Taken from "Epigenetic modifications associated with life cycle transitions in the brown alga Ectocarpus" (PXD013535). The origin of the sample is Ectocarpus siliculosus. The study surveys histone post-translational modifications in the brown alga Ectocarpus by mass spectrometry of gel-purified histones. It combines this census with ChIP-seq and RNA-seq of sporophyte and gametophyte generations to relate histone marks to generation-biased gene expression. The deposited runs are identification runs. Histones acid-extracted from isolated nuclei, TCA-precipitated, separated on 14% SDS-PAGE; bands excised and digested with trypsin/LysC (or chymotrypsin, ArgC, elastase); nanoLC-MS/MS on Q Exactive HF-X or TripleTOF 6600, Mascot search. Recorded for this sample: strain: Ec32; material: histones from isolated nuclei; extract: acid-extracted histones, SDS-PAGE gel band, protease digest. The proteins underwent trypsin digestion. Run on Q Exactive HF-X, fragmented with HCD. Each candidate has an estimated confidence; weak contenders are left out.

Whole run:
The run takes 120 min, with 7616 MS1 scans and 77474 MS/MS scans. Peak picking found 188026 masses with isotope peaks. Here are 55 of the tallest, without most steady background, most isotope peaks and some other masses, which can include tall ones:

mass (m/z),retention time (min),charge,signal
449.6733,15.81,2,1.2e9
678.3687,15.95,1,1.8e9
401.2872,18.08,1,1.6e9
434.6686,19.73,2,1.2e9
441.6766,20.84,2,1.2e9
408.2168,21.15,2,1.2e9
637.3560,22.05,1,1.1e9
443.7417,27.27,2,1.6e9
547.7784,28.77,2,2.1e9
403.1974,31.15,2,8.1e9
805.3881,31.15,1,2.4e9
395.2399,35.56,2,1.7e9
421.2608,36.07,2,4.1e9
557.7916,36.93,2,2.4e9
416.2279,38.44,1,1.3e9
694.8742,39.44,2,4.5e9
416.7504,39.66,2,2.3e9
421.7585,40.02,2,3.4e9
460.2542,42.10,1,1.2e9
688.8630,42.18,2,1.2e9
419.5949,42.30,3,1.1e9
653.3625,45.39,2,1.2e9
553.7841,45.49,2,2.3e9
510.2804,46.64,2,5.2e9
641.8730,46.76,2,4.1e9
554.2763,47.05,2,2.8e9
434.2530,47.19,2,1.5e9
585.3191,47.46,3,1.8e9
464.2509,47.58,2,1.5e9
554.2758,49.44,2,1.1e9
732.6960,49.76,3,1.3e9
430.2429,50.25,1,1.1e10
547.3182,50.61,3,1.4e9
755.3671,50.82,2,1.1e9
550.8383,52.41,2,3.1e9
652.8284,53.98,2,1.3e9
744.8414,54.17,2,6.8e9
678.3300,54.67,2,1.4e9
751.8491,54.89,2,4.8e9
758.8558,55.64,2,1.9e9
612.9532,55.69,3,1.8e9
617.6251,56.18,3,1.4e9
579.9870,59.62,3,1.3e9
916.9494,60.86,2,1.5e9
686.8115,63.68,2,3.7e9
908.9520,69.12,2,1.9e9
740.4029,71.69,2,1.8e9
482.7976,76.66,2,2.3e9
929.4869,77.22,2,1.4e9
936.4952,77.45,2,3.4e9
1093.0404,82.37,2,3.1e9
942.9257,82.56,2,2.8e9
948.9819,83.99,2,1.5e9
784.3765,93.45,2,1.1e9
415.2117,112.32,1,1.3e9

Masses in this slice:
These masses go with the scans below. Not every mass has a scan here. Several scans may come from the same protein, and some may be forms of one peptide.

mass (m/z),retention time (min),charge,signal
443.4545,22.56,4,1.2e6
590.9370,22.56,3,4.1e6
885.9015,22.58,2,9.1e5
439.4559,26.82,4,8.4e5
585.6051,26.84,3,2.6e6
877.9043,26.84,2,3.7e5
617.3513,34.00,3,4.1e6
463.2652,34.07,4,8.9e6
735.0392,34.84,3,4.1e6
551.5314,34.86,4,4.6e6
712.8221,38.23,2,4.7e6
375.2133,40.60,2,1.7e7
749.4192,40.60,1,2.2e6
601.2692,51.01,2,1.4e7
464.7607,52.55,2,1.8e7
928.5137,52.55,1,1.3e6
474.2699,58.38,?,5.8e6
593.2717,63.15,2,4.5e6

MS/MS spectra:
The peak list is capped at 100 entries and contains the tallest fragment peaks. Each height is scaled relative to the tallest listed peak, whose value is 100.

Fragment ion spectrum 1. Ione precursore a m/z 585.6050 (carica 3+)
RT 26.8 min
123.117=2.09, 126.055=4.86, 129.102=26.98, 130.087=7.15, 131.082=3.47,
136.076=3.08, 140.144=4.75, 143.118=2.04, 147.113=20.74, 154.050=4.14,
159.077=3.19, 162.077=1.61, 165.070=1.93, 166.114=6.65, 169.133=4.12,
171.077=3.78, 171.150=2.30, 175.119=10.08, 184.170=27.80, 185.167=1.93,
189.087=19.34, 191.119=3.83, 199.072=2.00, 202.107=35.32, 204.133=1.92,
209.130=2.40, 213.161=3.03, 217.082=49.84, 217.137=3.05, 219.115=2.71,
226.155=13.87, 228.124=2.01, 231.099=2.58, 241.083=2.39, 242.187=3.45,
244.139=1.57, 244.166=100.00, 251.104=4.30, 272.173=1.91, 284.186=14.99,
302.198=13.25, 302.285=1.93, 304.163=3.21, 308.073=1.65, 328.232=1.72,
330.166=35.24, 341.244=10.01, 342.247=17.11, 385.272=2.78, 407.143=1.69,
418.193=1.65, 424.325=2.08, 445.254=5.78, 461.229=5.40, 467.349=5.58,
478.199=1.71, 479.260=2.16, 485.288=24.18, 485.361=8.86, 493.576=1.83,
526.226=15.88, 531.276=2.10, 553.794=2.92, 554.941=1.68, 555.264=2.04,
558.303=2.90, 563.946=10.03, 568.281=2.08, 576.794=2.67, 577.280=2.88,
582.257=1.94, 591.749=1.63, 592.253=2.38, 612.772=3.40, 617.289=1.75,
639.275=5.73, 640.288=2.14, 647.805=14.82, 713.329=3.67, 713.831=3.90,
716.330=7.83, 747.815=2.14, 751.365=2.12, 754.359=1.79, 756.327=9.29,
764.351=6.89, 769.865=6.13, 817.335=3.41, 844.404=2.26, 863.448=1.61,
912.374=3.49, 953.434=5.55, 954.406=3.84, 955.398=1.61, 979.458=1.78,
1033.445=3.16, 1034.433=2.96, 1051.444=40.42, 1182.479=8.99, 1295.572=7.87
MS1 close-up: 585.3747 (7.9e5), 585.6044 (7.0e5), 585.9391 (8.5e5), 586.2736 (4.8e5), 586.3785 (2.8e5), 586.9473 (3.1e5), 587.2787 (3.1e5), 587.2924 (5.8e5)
Assigned peaks: y1 +K = 147.11, y2 +P = 244.17, y5 +ATD = 531.28, y11(2+) = 647.81, y12(2+) +M = 713.33, y13(2+) +L = 769.87, b2 +SE = 217.08, b3 +L = 330.17, b9(2+) = 555.26, b10(2+) +D = 612.77, b11 +A = 1295.57, b13(2+) +TD = 756.33, y1-H2O = 129.10, y1-NH3 = 130.09, y2-H2O = 226.16, b2-H2O = 199.07, b11-H2O(2+) = 639.28, b13-NH3(2+) = 747.82, a2 = 189.09, y12(2+) M+1 = 713.83
Ranked matches:
  SELMPHREEDATDPK (99%)

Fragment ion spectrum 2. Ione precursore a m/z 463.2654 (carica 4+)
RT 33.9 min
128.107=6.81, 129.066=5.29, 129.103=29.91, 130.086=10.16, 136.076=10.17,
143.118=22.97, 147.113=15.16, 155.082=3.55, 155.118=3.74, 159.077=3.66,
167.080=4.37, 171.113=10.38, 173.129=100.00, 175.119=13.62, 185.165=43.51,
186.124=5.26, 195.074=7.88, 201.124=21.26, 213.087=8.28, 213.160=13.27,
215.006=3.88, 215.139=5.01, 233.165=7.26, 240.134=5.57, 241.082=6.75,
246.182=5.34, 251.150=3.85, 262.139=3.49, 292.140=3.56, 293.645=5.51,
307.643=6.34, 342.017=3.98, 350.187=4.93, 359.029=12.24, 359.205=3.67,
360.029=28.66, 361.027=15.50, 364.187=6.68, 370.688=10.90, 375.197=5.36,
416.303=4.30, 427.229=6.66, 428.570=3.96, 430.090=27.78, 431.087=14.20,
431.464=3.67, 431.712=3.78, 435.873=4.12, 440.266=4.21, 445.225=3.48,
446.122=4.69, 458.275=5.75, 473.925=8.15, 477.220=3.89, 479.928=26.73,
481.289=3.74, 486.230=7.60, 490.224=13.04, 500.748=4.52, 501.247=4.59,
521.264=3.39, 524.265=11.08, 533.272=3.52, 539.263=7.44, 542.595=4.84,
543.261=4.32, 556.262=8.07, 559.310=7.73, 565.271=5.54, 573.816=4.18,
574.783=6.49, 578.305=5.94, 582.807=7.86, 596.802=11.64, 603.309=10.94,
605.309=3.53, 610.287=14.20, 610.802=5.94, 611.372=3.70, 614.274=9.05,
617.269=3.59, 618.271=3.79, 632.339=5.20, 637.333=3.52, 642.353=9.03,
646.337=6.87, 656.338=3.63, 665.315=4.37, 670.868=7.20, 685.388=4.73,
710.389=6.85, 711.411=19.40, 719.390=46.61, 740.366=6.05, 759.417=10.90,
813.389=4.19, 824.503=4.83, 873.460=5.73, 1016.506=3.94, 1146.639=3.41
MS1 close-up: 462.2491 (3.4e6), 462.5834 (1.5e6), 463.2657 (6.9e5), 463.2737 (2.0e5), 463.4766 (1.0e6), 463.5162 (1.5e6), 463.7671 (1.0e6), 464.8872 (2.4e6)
Assigned peaks: y1 +K = 147.11, y2 +V = 246.18, y4 +GH = 440.27, y7 +TGL = 711.41, y8 +L = 824.50, y9(2+) +H = 481.29, y11 +GQ = 1146.64, y11(2+) = 573.82, y12(2+) +H = 642.35, y12(3+) = 428.57, y13(2+) +G = 670.87, y14(2+) +P = 719.39, y14(3+) = 479.93, b2 +TV = 201.12, y1-H2O = 129.10, y1-NH3 = 130.09, y14-H2O(2+) = 710.39, a2 = 173.13, internal-PGH = 292.14, internal-PGHGQ = 477.22
Ranked matches:
  TVIVPGHGQHLTGLGHVK (99%)

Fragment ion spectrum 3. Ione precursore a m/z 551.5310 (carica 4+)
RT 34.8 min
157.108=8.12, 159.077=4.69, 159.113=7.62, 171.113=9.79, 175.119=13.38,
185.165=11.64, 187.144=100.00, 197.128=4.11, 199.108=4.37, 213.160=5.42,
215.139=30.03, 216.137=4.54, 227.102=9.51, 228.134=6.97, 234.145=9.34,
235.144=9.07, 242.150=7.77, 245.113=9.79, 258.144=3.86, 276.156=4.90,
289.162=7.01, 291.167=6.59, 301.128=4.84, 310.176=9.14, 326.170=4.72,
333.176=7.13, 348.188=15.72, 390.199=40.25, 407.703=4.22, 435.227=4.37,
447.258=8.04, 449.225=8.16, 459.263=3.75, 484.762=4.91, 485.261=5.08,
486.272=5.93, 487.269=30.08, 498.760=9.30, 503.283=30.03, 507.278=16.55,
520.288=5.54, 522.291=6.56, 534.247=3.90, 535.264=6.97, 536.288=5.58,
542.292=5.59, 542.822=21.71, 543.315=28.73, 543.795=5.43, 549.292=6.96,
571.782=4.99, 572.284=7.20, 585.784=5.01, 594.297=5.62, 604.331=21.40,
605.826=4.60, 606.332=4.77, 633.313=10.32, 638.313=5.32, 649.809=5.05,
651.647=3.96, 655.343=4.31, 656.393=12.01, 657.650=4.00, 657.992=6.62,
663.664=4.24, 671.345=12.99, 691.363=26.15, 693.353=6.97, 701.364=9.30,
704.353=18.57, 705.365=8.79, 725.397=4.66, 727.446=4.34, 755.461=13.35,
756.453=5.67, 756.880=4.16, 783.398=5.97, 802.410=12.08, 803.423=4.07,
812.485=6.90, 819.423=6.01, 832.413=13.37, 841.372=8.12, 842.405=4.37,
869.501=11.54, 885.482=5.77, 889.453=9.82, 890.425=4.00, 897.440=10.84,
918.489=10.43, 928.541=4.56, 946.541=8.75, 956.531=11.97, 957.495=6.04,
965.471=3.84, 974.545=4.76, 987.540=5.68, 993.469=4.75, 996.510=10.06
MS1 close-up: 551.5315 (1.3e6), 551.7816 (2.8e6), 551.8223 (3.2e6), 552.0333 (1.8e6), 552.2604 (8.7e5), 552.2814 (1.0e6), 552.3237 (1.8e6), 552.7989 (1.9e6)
Assigned peaks: y2 +EK = 276.16, y3 +G = 333.18, y4 +G = 390.20, y5 +L = 503.28, y6 +T = 604.33, y7 +S = 691.36, y8 +Q = 819.42, y9 +C[Propionamide] = 993.47, y18(3+) = 663.66, y19(3+) +I = 701.36, b2 +TI = 215.14, b8 = 885.48, b11(2+) +PEV = 605.83, b13(2+) +C[Propionamide]Q = 756.88, y2-H2O = 258.14, b2-H2O = 197.13, b15-NH3(2+) = 842.41, a2 = 187.14, internal-LGG = 228.13, internal-PEV = 326.17, b11(2+) M+1 = 606.33
Ranked matches:
  TIVGDRKDPEVC[Propionamide]QSTLGGEK (90%)

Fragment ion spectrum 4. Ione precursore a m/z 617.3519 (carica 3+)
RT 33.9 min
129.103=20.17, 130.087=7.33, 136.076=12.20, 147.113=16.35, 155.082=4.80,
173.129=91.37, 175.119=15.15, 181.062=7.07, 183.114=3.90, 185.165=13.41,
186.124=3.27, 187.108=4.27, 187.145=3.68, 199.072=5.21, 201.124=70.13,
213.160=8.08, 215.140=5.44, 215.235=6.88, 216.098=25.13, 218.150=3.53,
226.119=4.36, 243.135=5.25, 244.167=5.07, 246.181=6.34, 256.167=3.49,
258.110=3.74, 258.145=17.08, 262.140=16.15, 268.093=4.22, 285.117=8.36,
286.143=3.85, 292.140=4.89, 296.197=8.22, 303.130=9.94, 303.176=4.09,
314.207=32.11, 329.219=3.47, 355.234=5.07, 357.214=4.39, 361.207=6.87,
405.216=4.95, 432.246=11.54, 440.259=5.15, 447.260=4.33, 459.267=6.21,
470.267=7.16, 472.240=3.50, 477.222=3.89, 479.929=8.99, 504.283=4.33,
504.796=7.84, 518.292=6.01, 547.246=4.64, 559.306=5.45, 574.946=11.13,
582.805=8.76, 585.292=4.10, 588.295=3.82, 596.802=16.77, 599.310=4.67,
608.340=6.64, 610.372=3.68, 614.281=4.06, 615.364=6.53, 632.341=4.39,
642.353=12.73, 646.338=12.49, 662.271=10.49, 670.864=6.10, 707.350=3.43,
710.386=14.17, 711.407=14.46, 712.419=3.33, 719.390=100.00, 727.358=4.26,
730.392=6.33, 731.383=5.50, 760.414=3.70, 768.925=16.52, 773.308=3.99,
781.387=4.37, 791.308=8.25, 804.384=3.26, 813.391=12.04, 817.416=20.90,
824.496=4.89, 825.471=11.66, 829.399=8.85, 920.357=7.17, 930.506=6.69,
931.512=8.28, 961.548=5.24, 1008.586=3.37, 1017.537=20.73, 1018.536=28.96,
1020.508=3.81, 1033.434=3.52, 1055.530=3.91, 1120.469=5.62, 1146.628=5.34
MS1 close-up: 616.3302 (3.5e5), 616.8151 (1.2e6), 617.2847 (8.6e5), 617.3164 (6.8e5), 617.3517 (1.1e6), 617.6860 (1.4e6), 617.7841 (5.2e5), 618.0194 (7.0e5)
The same neutral mass as scan 2, at another charge and at about the same time. Recurring here: that scan's y1, y2, y4, y8, y11, y12(2+), y13(2+) and y14(2+).
Assigned peaks: y1 +K = 147.11, y2 +V = 246.18, y4 +GH = 440.26, y6 +GL = 610.37, y8 +LT = 824.50, y11 +GQH = 1146.63, y12(2+) +H = 642.35, y13(2+) +G = 670.86, y14(2+) +P = 719.39, y15(2+) +V = 768.93, y16(2+) +I = 825.47, b2 +TV = 201.12, b3 +I = 314.21, y1-H2O = 129.10, y1-NH3 = 130.09, y14-H2O(2+) = 710.39, y15-NH3(2+) = 760.41, b2-H2O = 183.11, b3-H2O = 296.20, a2 = 173.13, internal-PG = 155.08, internal-VI-CO = 185.17, internal-LT-CO = 187.15, internal-VI = 213.16, internal-LT = 215.14, internal-PGH = 292.14, internal-PGHGQ = 477.22, internal-PGHGQH = 614.28
Ranked matches:
  TVIVPGHGQHLTGLGHVK (99%)

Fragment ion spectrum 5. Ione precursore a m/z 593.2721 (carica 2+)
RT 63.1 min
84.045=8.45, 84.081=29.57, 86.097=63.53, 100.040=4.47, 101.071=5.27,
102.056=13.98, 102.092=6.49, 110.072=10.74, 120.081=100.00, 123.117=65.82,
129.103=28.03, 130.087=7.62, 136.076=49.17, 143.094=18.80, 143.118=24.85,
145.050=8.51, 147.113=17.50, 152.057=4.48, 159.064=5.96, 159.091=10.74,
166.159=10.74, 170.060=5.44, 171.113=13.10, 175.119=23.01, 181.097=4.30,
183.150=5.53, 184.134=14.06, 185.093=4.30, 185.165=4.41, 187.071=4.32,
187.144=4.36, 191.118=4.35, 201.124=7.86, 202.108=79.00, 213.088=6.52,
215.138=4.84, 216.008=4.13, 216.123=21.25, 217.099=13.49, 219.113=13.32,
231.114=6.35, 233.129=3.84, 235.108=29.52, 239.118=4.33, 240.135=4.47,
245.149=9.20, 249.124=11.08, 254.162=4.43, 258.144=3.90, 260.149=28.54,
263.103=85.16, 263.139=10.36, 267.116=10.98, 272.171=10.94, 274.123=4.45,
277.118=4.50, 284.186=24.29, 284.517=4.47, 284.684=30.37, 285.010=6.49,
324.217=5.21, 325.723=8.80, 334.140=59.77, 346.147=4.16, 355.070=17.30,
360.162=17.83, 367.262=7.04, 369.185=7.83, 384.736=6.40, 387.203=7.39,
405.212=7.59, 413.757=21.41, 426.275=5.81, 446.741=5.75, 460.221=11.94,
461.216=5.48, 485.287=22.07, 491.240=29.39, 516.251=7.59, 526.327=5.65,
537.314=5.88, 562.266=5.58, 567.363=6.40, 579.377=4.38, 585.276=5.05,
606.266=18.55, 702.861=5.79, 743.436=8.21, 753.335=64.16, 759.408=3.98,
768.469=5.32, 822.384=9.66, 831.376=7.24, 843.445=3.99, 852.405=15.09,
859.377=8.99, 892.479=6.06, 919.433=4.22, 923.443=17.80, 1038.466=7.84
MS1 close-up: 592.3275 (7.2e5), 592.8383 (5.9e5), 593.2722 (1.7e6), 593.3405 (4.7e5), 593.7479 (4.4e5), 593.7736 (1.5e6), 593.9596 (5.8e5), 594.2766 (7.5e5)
Assigned peaks: y1 +R = 175.12, y4 +MNA = 491.24, y5 +D = 606.27, y6 +F = 753.34, y7 +V = 852.41, y8 +A = 923.44, y9 +D = 1038.47, b2 +FD = 263.10, b3 +A = 334.14, b5-H2O = 562.27, a2 = 235.11, imm(F) = 120.08
Ranked matches:
  FDAVFDMNAR (99%)

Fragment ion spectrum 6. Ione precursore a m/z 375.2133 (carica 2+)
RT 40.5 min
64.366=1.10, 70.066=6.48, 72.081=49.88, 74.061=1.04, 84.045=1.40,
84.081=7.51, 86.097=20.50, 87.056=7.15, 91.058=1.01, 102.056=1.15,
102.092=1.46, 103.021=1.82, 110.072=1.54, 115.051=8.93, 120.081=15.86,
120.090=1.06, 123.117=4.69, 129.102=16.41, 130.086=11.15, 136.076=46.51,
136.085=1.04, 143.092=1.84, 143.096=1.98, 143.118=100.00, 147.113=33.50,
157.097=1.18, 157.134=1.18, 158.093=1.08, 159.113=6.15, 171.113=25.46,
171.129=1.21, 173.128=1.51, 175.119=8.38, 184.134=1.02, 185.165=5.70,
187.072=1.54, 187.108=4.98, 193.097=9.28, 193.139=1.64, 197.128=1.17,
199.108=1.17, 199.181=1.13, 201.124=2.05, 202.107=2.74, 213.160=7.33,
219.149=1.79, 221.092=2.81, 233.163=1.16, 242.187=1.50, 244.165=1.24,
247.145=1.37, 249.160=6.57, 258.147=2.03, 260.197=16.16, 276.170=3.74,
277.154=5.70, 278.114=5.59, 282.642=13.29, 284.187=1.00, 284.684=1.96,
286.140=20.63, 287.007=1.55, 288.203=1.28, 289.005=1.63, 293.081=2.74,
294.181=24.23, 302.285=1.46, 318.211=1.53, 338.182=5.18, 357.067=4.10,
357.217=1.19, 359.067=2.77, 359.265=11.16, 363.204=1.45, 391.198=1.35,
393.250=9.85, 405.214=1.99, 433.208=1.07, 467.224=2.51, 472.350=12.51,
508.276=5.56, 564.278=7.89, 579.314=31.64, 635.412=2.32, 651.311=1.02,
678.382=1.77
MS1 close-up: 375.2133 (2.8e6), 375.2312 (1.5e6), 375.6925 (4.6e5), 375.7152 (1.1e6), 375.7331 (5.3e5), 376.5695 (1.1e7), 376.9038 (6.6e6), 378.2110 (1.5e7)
Assigned peaks: y1 +K = 147.11, y2 +F = 294.18, y3 +V = 393.25, y4 +D = 508.28, y5 +A = 579.31, y6 +V = 678.38, b2 +AV = 171.11, y1-H2O = 129.10, y1-NH3 = 130.09, y2-H2O = 276.17, y2-NH3 = 277.15, a2 = 143.12, internal-AD = 187.07, internal-VF-CO = 219.15, internal-VF = 247.15, internal-VAD = 286.14, internal-ADVF = 433.21, imm(V) = 72.08, imm(K-NH3) = 84.08, imm(F) = 120.08
Ranked matches:
  AVADVFK (99%)
Another precursor seems to contribute: GGYIVIK (2+, m/z 375.23): b2 = 115.05, y2 = 260.20, b3 = 278.11, y3 = 359.27, b4 = 391.20, y4 = 472.35, y5 = 635.41

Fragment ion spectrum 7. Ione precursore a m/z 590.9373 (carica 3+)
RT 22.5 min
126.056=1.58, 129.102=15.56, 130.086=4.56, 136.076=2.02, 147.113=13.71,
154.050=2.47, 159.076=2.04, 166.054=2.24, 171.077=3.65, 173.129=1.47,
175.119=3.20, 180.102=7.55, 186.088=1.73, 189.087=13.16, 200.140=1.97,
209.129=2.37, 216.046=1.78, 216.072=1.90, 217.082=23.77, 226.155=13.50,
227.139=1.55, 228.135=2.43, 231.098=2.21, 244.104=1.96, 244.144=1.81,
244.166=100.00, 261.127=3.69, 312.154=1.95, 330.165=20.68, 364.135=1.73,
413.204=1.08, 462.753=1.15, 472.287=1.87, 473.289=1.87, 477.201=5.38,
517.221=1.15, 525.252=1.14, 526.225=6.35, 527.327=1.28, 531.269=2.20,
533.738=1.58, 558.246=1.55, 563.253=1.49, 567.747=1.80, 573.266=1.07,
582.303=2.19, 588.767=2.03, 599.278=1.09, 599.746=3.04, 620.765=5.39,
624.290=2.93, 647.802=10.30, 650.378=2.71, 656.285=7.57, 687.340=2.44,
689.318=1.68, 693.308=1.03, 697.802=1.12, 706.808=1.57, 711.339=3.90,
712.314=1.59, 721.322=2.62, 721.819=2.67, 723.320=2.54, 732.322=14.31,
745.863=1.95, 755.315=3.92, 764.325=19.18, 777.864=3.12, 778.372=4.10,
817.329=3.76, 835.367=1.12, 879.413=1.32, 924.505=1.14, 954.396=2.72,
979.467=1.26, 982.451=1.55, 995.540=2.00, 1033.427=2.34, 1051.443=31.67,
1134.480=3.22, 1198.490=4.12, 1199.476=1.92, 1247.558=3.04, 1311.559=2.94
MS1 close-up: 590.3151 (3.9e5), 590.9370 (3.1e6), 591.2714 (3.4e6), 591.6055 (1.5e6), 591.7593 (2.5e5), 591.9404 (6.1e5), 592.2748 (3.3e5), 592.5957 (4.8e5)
Relative to scan 1, this peptide measures about 16.00 Da heavier. Recurring here: scan 1's b2, b3, y1, y2 and y11(2+). Shifted by that mass, divided by the ion's charge: scan 1's b9(2+) to 563.25, b10(2+) to 620.77, b11 to 1311.56, b13(2+) to 764.33, y12(2+) to 721.32.
Assigned peaks: y1 +K = 147.11, y2 +P = 244.17, y3(2+) +D = 180.10, y10(2+) = 599.28, y11(2+) +P = 647.80, y12(2+) +M[Oxidation] = 721.32, y13(2+) +L = 777.86, b2 +SE = 217.08, b3 +L = 330.17, b4 +M[Oxidation] = 477.20, b9(2+) = 563.25, b10(2+) +D = 620.77, b11 +A = 1311.56, b11(2+) = 656.29, b12(2+) +T = 706.81, b13(2+) +D = 764.33, y1-H2O = 129.10, y1-NH3 = 130.09, y2-H2O = 226.16, y2-NH3 = 227.14, y12-H2O(2+) = 712.31, y13-CH4SO(2+) = 745.86, b3-H2O = 312.15, b4-CH4SO = 413.20, b6-H2O = 693.31, b11-CH4SO = 1247.56, b12-H2O(2+) = 697.80, b13-H2O(2+) = 755.32, a2 = 189.09, internal-LM[Oxidation] = 261.13, y12(2+) M+1 = 721.82, y13(2+) M+1 = 778.37
Ranked matches:
  SELM[Oxidation]PHREEDATDPK (99%)

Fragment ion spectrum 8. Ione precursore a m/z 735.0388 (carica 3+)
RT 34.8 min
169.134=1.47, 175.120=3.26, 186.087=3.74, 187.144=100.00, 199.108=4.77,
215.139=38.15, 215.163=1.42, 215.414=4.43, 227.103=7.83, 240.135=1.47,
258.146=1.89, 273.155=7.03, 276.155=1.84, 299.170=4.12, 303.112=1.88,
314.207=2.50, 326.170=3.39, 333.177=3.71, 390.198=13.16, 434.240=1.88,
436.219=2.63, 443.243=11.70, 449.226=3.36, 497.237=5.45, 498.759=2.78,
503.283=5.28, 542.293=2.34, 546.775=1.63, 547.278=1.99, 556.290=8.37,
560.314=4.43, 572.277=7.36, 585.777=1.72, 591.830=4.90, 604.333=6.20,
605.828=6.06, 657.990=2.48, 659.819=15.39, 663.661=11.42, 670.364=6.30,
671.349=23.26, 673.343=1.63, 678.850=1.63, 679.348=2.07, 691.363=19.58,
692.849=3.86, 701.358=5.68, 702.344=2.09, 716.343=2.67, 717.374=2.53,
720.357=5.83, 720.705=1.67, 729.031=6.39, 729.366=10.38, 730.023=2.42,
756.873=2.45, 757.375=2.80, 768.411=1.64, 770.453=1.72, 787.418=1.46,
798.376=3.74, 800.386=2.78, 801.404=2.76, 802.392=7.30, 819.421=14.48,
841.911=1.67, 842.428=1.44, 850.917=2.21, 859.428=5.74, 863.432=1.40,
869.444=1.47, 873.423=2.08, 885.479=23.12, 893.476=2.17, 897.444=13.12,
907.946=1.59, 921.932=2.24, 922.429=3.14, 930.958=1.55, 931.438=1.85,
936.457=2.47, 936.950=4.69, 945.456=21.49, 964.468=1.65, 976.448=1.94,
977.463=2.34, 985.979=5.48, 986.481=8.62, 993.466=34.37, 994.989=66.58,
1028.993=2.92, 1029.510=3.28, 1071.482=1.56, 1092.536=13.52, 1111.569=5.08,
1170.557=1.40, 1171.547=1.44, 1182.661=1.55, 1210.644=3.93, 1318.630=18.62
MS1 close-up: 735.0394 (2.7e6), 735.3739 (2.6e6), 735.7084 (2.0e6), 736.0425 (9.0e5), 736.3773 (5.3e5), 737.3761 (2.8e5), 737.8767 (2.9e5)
The same neutral mass as scan 3, at another charge and at about the same time. Shared peaks include that scan's y4, y5, y6, y7, y8, y9, y18(3+) and y19(3+).
Assigned peaks: y2 +EK = 276.16, y3 +G = 333.18, y4 +G = 390.20, y5 +L = 503.28, y6 +T = 604.33, y7 +S = 691.36, y8 +Q = 819.42, y9 +C[Propionamide] = 993.47, y9(2+) = 497.24, y10 +V = 1092.54, y10(2+) = 546.78, y12 +PE = 1318.63, y12(2+) = 659.82, y15(2+) +RKD = 859.43, y17(2+) +GD = 945.46, y18(2+) +V = 994.99, y18(3+) = 663.66, y19(3+) +I = 701.36, b2 +TI = 215.14, b3 +V = 314.21, b7 = 770.45, b8 +D = 885.48, b8(2+) = 443.24, b10 +PE = 1111.57, b10(2+) = 556.29, b11 +V = 1210.64, b11(2+) = 605.83, b12(2+) +C[Propionamide] = 692.85, b13(2+) +Q = 756.87, b14(2+) +S = 800.39, b15(2+) +T = 850.92, b19(2+) = 1028.99, y2-H2O = 258.15, y8-H2O = 801.40, y8-NH3 = 802.39, y9-NH3 = 976.45, y16-H2O(2+) = 907.95, y17-H2O(2+) = 936.46, y17-NH3(2+) = 936.95, y18-H2O(2+) = 985.98, y18-NH3(2+) = 986.48, b8-H2O(2+) = 434.24, b15-H2O(2+) = 841.91, a2 = 187.14, prec-H2O(3+) = 729.03, prec-NH3(3+) = 729.37, internal-PE-CO = 199.11, internal-PE = 227.10, internal-C[Propionamide]Q = 303.11, internal-PEV = 326.17, y10(2+) M+1 = 547.28, b13(2+) M+1 = 757.38
Ranked matches:
  TIVGDRKDPEVC[Propionamide]QSTLGGEK (90%)

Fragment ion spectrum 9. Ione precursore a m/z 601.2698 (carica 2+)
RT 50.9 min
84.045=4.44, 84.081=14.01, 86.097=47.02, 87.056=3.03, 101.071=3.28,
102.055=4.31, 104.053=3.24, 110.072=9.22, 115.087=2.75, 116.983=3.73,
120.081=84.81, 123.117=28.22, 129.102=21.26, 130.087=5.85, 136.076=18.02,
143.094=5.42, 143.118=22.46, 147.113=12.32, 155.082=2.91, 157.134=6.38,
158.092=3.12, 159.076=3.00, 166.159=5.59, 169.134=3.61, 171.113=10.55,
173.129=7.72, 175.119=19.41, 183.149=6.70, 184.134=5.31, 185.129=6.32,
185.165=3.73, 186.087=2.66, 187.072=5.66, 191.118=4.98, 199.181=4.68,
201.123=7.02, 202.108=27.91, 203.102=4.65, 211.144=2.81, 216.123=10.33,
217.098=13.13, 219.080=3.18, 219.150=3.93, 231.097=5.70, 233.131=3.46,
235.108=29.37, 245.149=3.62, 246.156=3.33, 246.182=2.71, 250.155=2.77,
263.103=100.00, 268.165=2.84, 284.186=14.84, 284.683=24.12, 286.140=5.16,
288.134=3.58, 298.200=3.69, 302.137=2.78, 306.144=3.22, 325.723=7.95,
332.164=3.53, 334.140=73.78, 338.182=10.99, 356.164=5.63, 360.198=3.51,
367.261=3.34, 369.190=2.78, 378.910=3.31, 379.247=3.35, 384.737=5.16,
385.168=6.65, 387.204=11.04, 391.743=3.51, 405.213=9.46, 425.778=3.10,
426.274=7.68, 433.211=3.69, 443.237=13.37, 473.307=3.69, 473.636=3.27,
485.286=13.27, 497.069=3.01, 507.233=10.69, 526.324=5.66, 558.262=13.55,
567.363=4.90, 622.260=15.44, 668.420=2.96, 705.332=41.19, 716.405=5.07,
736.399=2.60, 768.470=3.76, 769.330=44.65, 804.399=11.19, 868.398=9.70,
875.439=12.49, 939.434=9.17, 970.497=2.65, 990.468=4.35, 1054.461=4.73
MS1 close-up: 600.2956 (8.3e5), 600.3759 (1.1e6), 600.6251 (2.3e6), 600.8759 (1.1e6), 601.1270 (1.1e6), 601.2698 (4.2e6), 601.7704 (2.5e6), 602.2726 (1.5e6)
Against scan 5, the neutral mass is about 16.00 Da heavier. The peaks in common include scan 5's b2, b3 and y1. Moved by the same mass: scan 5's y4 to 507.23, y5 to 622.26, y6 to 769.33, y7 to 868.40, y8 to 939.43.
Assigned peaks: y1 +R = 175.12, y2 +A = 246.16, y3 +N = 360.20, y4 +M[Oxidation] = 507.23, y5 +D = 622.26, y6 +F = 769.33, y6(2+) = 385.17, y7 +V = 868.40, y8 +A = 939.43, y9 +D = 1054.46, b2 +FD = 263.10, b3 +A = 334.14, b4 +V = 433.21, y1-NH3 = 158.09, y4-CH4SO = 443.24, y5-CH4SO = 558.26, y6-CH4SO = 705.33, y7-CH4SO = 804.40, y8-CH4SO = 875.44, y9-CH4SO = 990.47, a2 = 235.11, a3 = 306.14, a4 = 405.21, internal-DAV = 286.14, imm(N) = 87.06, imm(M) = 104.05, imm(F) = 120.08
Ranked matches:
  FDAVFDM[Oxidation]NAR (99%)

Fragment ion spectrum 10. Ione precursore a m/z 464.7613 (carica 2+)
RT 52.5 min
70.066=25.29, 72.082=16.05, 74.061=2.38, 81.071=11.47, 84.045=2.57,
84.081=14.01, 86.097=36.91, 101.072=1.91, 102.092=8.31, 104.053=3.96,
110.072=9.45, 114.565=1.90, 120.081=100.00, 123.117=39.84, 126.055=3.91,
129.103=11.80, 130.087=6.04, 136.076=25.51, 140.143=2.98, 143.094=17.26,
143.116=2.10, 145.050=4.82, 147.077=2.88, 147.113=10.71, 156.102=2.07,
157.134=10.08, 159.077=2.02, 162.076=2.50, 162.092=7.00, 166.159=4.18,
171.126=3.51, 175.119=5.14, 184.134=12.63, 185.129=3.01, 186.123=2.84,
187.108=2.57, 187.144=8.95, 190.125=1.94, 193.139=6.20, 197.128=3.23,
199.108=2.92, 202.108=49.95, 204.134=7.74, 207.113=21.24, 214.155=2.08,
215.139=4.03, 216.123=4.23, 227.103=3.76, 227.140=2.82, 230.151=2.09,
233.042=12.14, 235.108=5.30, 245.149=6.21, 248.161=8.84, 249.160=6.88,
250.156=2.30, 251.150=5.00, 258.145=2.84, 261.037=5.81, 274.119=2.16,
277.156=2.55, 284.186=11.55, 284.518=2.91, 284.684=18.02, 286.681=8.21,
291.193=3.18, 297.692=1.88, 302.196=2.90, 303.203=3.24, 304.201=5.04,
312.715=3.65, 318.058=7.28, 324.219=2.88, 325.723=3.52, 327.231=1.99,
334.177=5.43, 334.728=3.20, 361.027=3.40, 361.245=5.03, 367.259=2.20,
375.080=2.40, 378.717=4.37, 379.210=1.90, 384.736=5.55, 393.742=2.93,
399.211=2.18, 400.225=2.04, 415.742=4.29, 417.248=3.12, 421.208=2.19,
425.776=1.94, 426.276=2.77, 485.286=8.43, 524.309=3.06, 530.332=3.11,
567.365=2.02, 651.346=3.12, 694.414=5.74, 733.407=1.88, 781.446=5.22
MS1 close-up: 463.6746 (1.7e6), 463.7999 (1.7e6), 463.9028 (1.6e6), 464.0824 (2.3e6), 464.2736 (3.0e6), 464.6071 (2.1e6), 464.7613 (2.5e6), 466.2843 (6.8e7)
Assigned peaks: y1 +K = 147.11, y2 +T = 248.16, y3 +L = 361.25, y4 +Y = 524.31, y6 +GL = 694.41, y7 +S = 781.45, b2 +FS = 235.11, y1-H2O = 129.10, y1-NH3 = 130.09, y2-H2O = 230.15, b3-H2O = 274.12, a2 = 207.11, internal-SGL = 258.15, internal-GLY = 334.18, internal-SGLY = 421.21, imm(T) = 74.06, imm(K-NH3) = 84.08, imm(L/I) = 86.10, imm(F) = 120.08, imm(Y) = 136.08
Ranked matches:
  FSGLYLTK (99%)

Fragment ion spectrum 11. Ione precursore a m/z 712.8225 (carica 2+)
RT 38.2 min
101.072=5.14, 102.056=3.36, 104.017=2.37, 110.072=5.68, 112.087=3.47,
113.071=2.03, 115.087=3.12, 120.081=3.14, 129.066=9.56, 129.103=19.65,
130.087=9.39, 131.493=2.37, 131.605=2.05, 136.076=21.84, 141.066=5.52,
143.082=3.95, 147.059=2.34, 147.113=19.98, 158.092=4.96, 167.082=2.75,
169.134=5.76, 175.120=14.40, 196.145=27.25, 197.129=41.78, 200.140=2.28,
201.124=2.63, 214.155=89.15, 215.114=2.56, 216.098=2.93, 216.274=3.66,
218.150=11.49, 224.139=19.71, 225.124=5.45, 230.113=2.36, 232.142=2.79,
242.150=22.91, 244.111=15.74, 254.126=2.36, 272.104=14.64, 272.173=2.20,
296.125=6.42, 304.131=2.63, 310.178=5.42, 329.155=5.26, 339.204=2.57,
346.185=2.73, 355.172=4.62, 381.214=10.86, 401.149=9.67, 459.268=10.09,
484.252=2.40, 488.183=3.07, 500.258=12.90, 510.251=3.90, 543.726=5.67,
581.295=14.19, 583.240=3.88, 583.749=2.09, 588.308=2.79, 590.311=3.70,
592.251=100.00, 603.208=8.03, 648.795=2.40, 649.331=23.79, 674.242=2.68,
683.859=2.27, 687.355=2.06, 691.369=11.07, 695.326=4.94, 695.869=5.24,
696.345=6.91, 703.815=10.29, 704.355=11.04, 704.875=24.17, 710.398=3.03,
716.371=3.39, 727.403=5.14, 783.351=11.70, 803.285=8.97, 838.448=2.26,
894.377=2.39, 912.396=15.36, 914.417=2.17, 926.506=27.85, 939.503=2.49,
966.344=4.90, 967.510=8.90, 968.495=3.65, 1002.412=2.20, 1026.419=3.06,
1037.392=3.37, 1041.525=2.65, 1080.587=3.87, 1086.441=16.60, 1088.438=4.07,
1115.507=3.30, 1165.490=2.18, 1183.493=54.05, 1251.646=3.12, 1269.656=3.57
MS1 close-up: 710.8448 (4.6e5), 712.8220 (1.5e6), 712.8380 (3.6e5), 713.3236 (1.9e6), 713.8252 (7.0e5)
Assigned peaks: y1 +K = 147.11, y2 +A = 218.15, y3 +Y = 381.21, y4 +E = 510.25, y5 +A = 581.30, y7 +SD = 783.35, y8 +E = 912.40, y9 +C[Propionamide] = 1086.44, y9(2+) = 543.73, y10 +P = 1183.49, y10(2+) = 592.25, y11(2+) +L = 648.80, b2 +QL = 242.15, b3 +P = 339.20, y1-H2O = 129.10, y1-NH3 = 130.09, y2-H2O = 200.14, y2-NH3 = 201.12, y8-H2O = 894.38, y10-H2O = 1165.49, y10-H2O(2+) = 583.24, b2-H2O = 224.14, b2-NH3 = 225.12, b9-H2O = 1026.42, a1 = 101.07, a2 = 214.16, prec-H2O(2+) = 703.82, internal-PC[Propionamide]-CO = 244.11, internal-PC[Propionamide] = 272.10, internal-PC[Propionamide]E = 401.15, internal-PC[Propionamide]ES = 488.18, internal-PC[Propionamide]ESD = 603.21, internal-PC[Propionamide]ESDA = 674.24, imm(E) = 102.06, imm(Y) = 136.08
Ranked matches:
  QLPC[Propionamide]ESDAEYAK (90%)

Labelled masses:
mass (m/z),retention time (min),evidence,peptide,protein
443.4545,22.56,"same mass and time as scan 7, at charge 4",SELM[Oxidation]PHREEDATDPK,38 kDa ribosome-associated protein (D8LDG3)
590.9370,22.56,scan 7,SELM[Oxidation]PHREEDATDPK,38 kDa ribosome-associated protein (D8LDG3)
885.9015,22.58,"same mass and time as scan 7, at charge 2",SELM[Oxidation]PHREEDATDPK,38 kDa ribosome-associated protein (D8LDG3)
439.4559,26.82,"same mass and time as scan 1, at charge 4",SELMPHREEDATDPK,38 kDa ribosome-associated protein (D8LDG3)
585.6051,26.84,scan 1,SELMPHREEDATDPK,38 kDa ribosome-associated protein (D8LDG3)
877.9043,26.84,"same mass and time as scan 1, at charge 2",SELMPHREEDATDPK,38 kDa ribosome-associated protein (D8LDG3)
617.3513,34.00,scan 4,TVIVPGHGQHLTGLGHVK,38 kDa ribosome-associated protein (D8LDG3)
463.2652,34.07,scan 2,TVIVPGHGQHLTGLGHVK,38 kDa ribosome-associated protein (D8LDG3)
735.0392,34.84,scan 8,TIVGDRKDPEVC[Propionamide]QSTLGGEK,38 kDa ribosome-associated protein (D8LDG3)
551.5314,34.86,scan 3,TIVGDRKDPEVC[Propionamide]QSTLGGEK,38 kDa ribosome-associated protein (D8LDG3)
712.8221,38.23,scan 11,QLPC[Propionamide]ESDAEYAK,38 kDa ribosome-associated protein (D8LDG3)
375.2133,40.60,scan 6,AVADVFK,38 kDa ribosome-associated protein (D8LDG3)
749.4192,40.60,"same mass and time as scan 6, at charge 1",AVADVFK,38 kDa ribosome-associated protein (D8LDG3)
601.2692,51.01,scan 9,FDAVFDM[Oxidation]NAR,38 kDa ribosome-associated protein (D8LDG3)
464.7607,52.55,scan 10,FSGLYLTK,38 kDa ribosome-associated protein (D8LDG3)
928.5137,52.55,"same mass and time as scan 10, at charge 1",FSGLYLTK,38 kDa ribosome-associated protein (D8LDG3)
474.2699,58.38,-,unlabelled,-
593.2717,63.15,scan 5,FDAVFDMNAR,38 kDa ribosome-associated protein (D8LDG3)

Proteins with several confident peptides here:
- Scans 1, 2, 3, 4, 5, 6, 7, 8, 9, 10 and 11: 7 peptides of 38 kDa ribosome-associated protein (38, D8LDG3). These scans cover residues 61-68, 89-100, 107-136, 143-149, 167-181 and 231-248 of its 383 residues.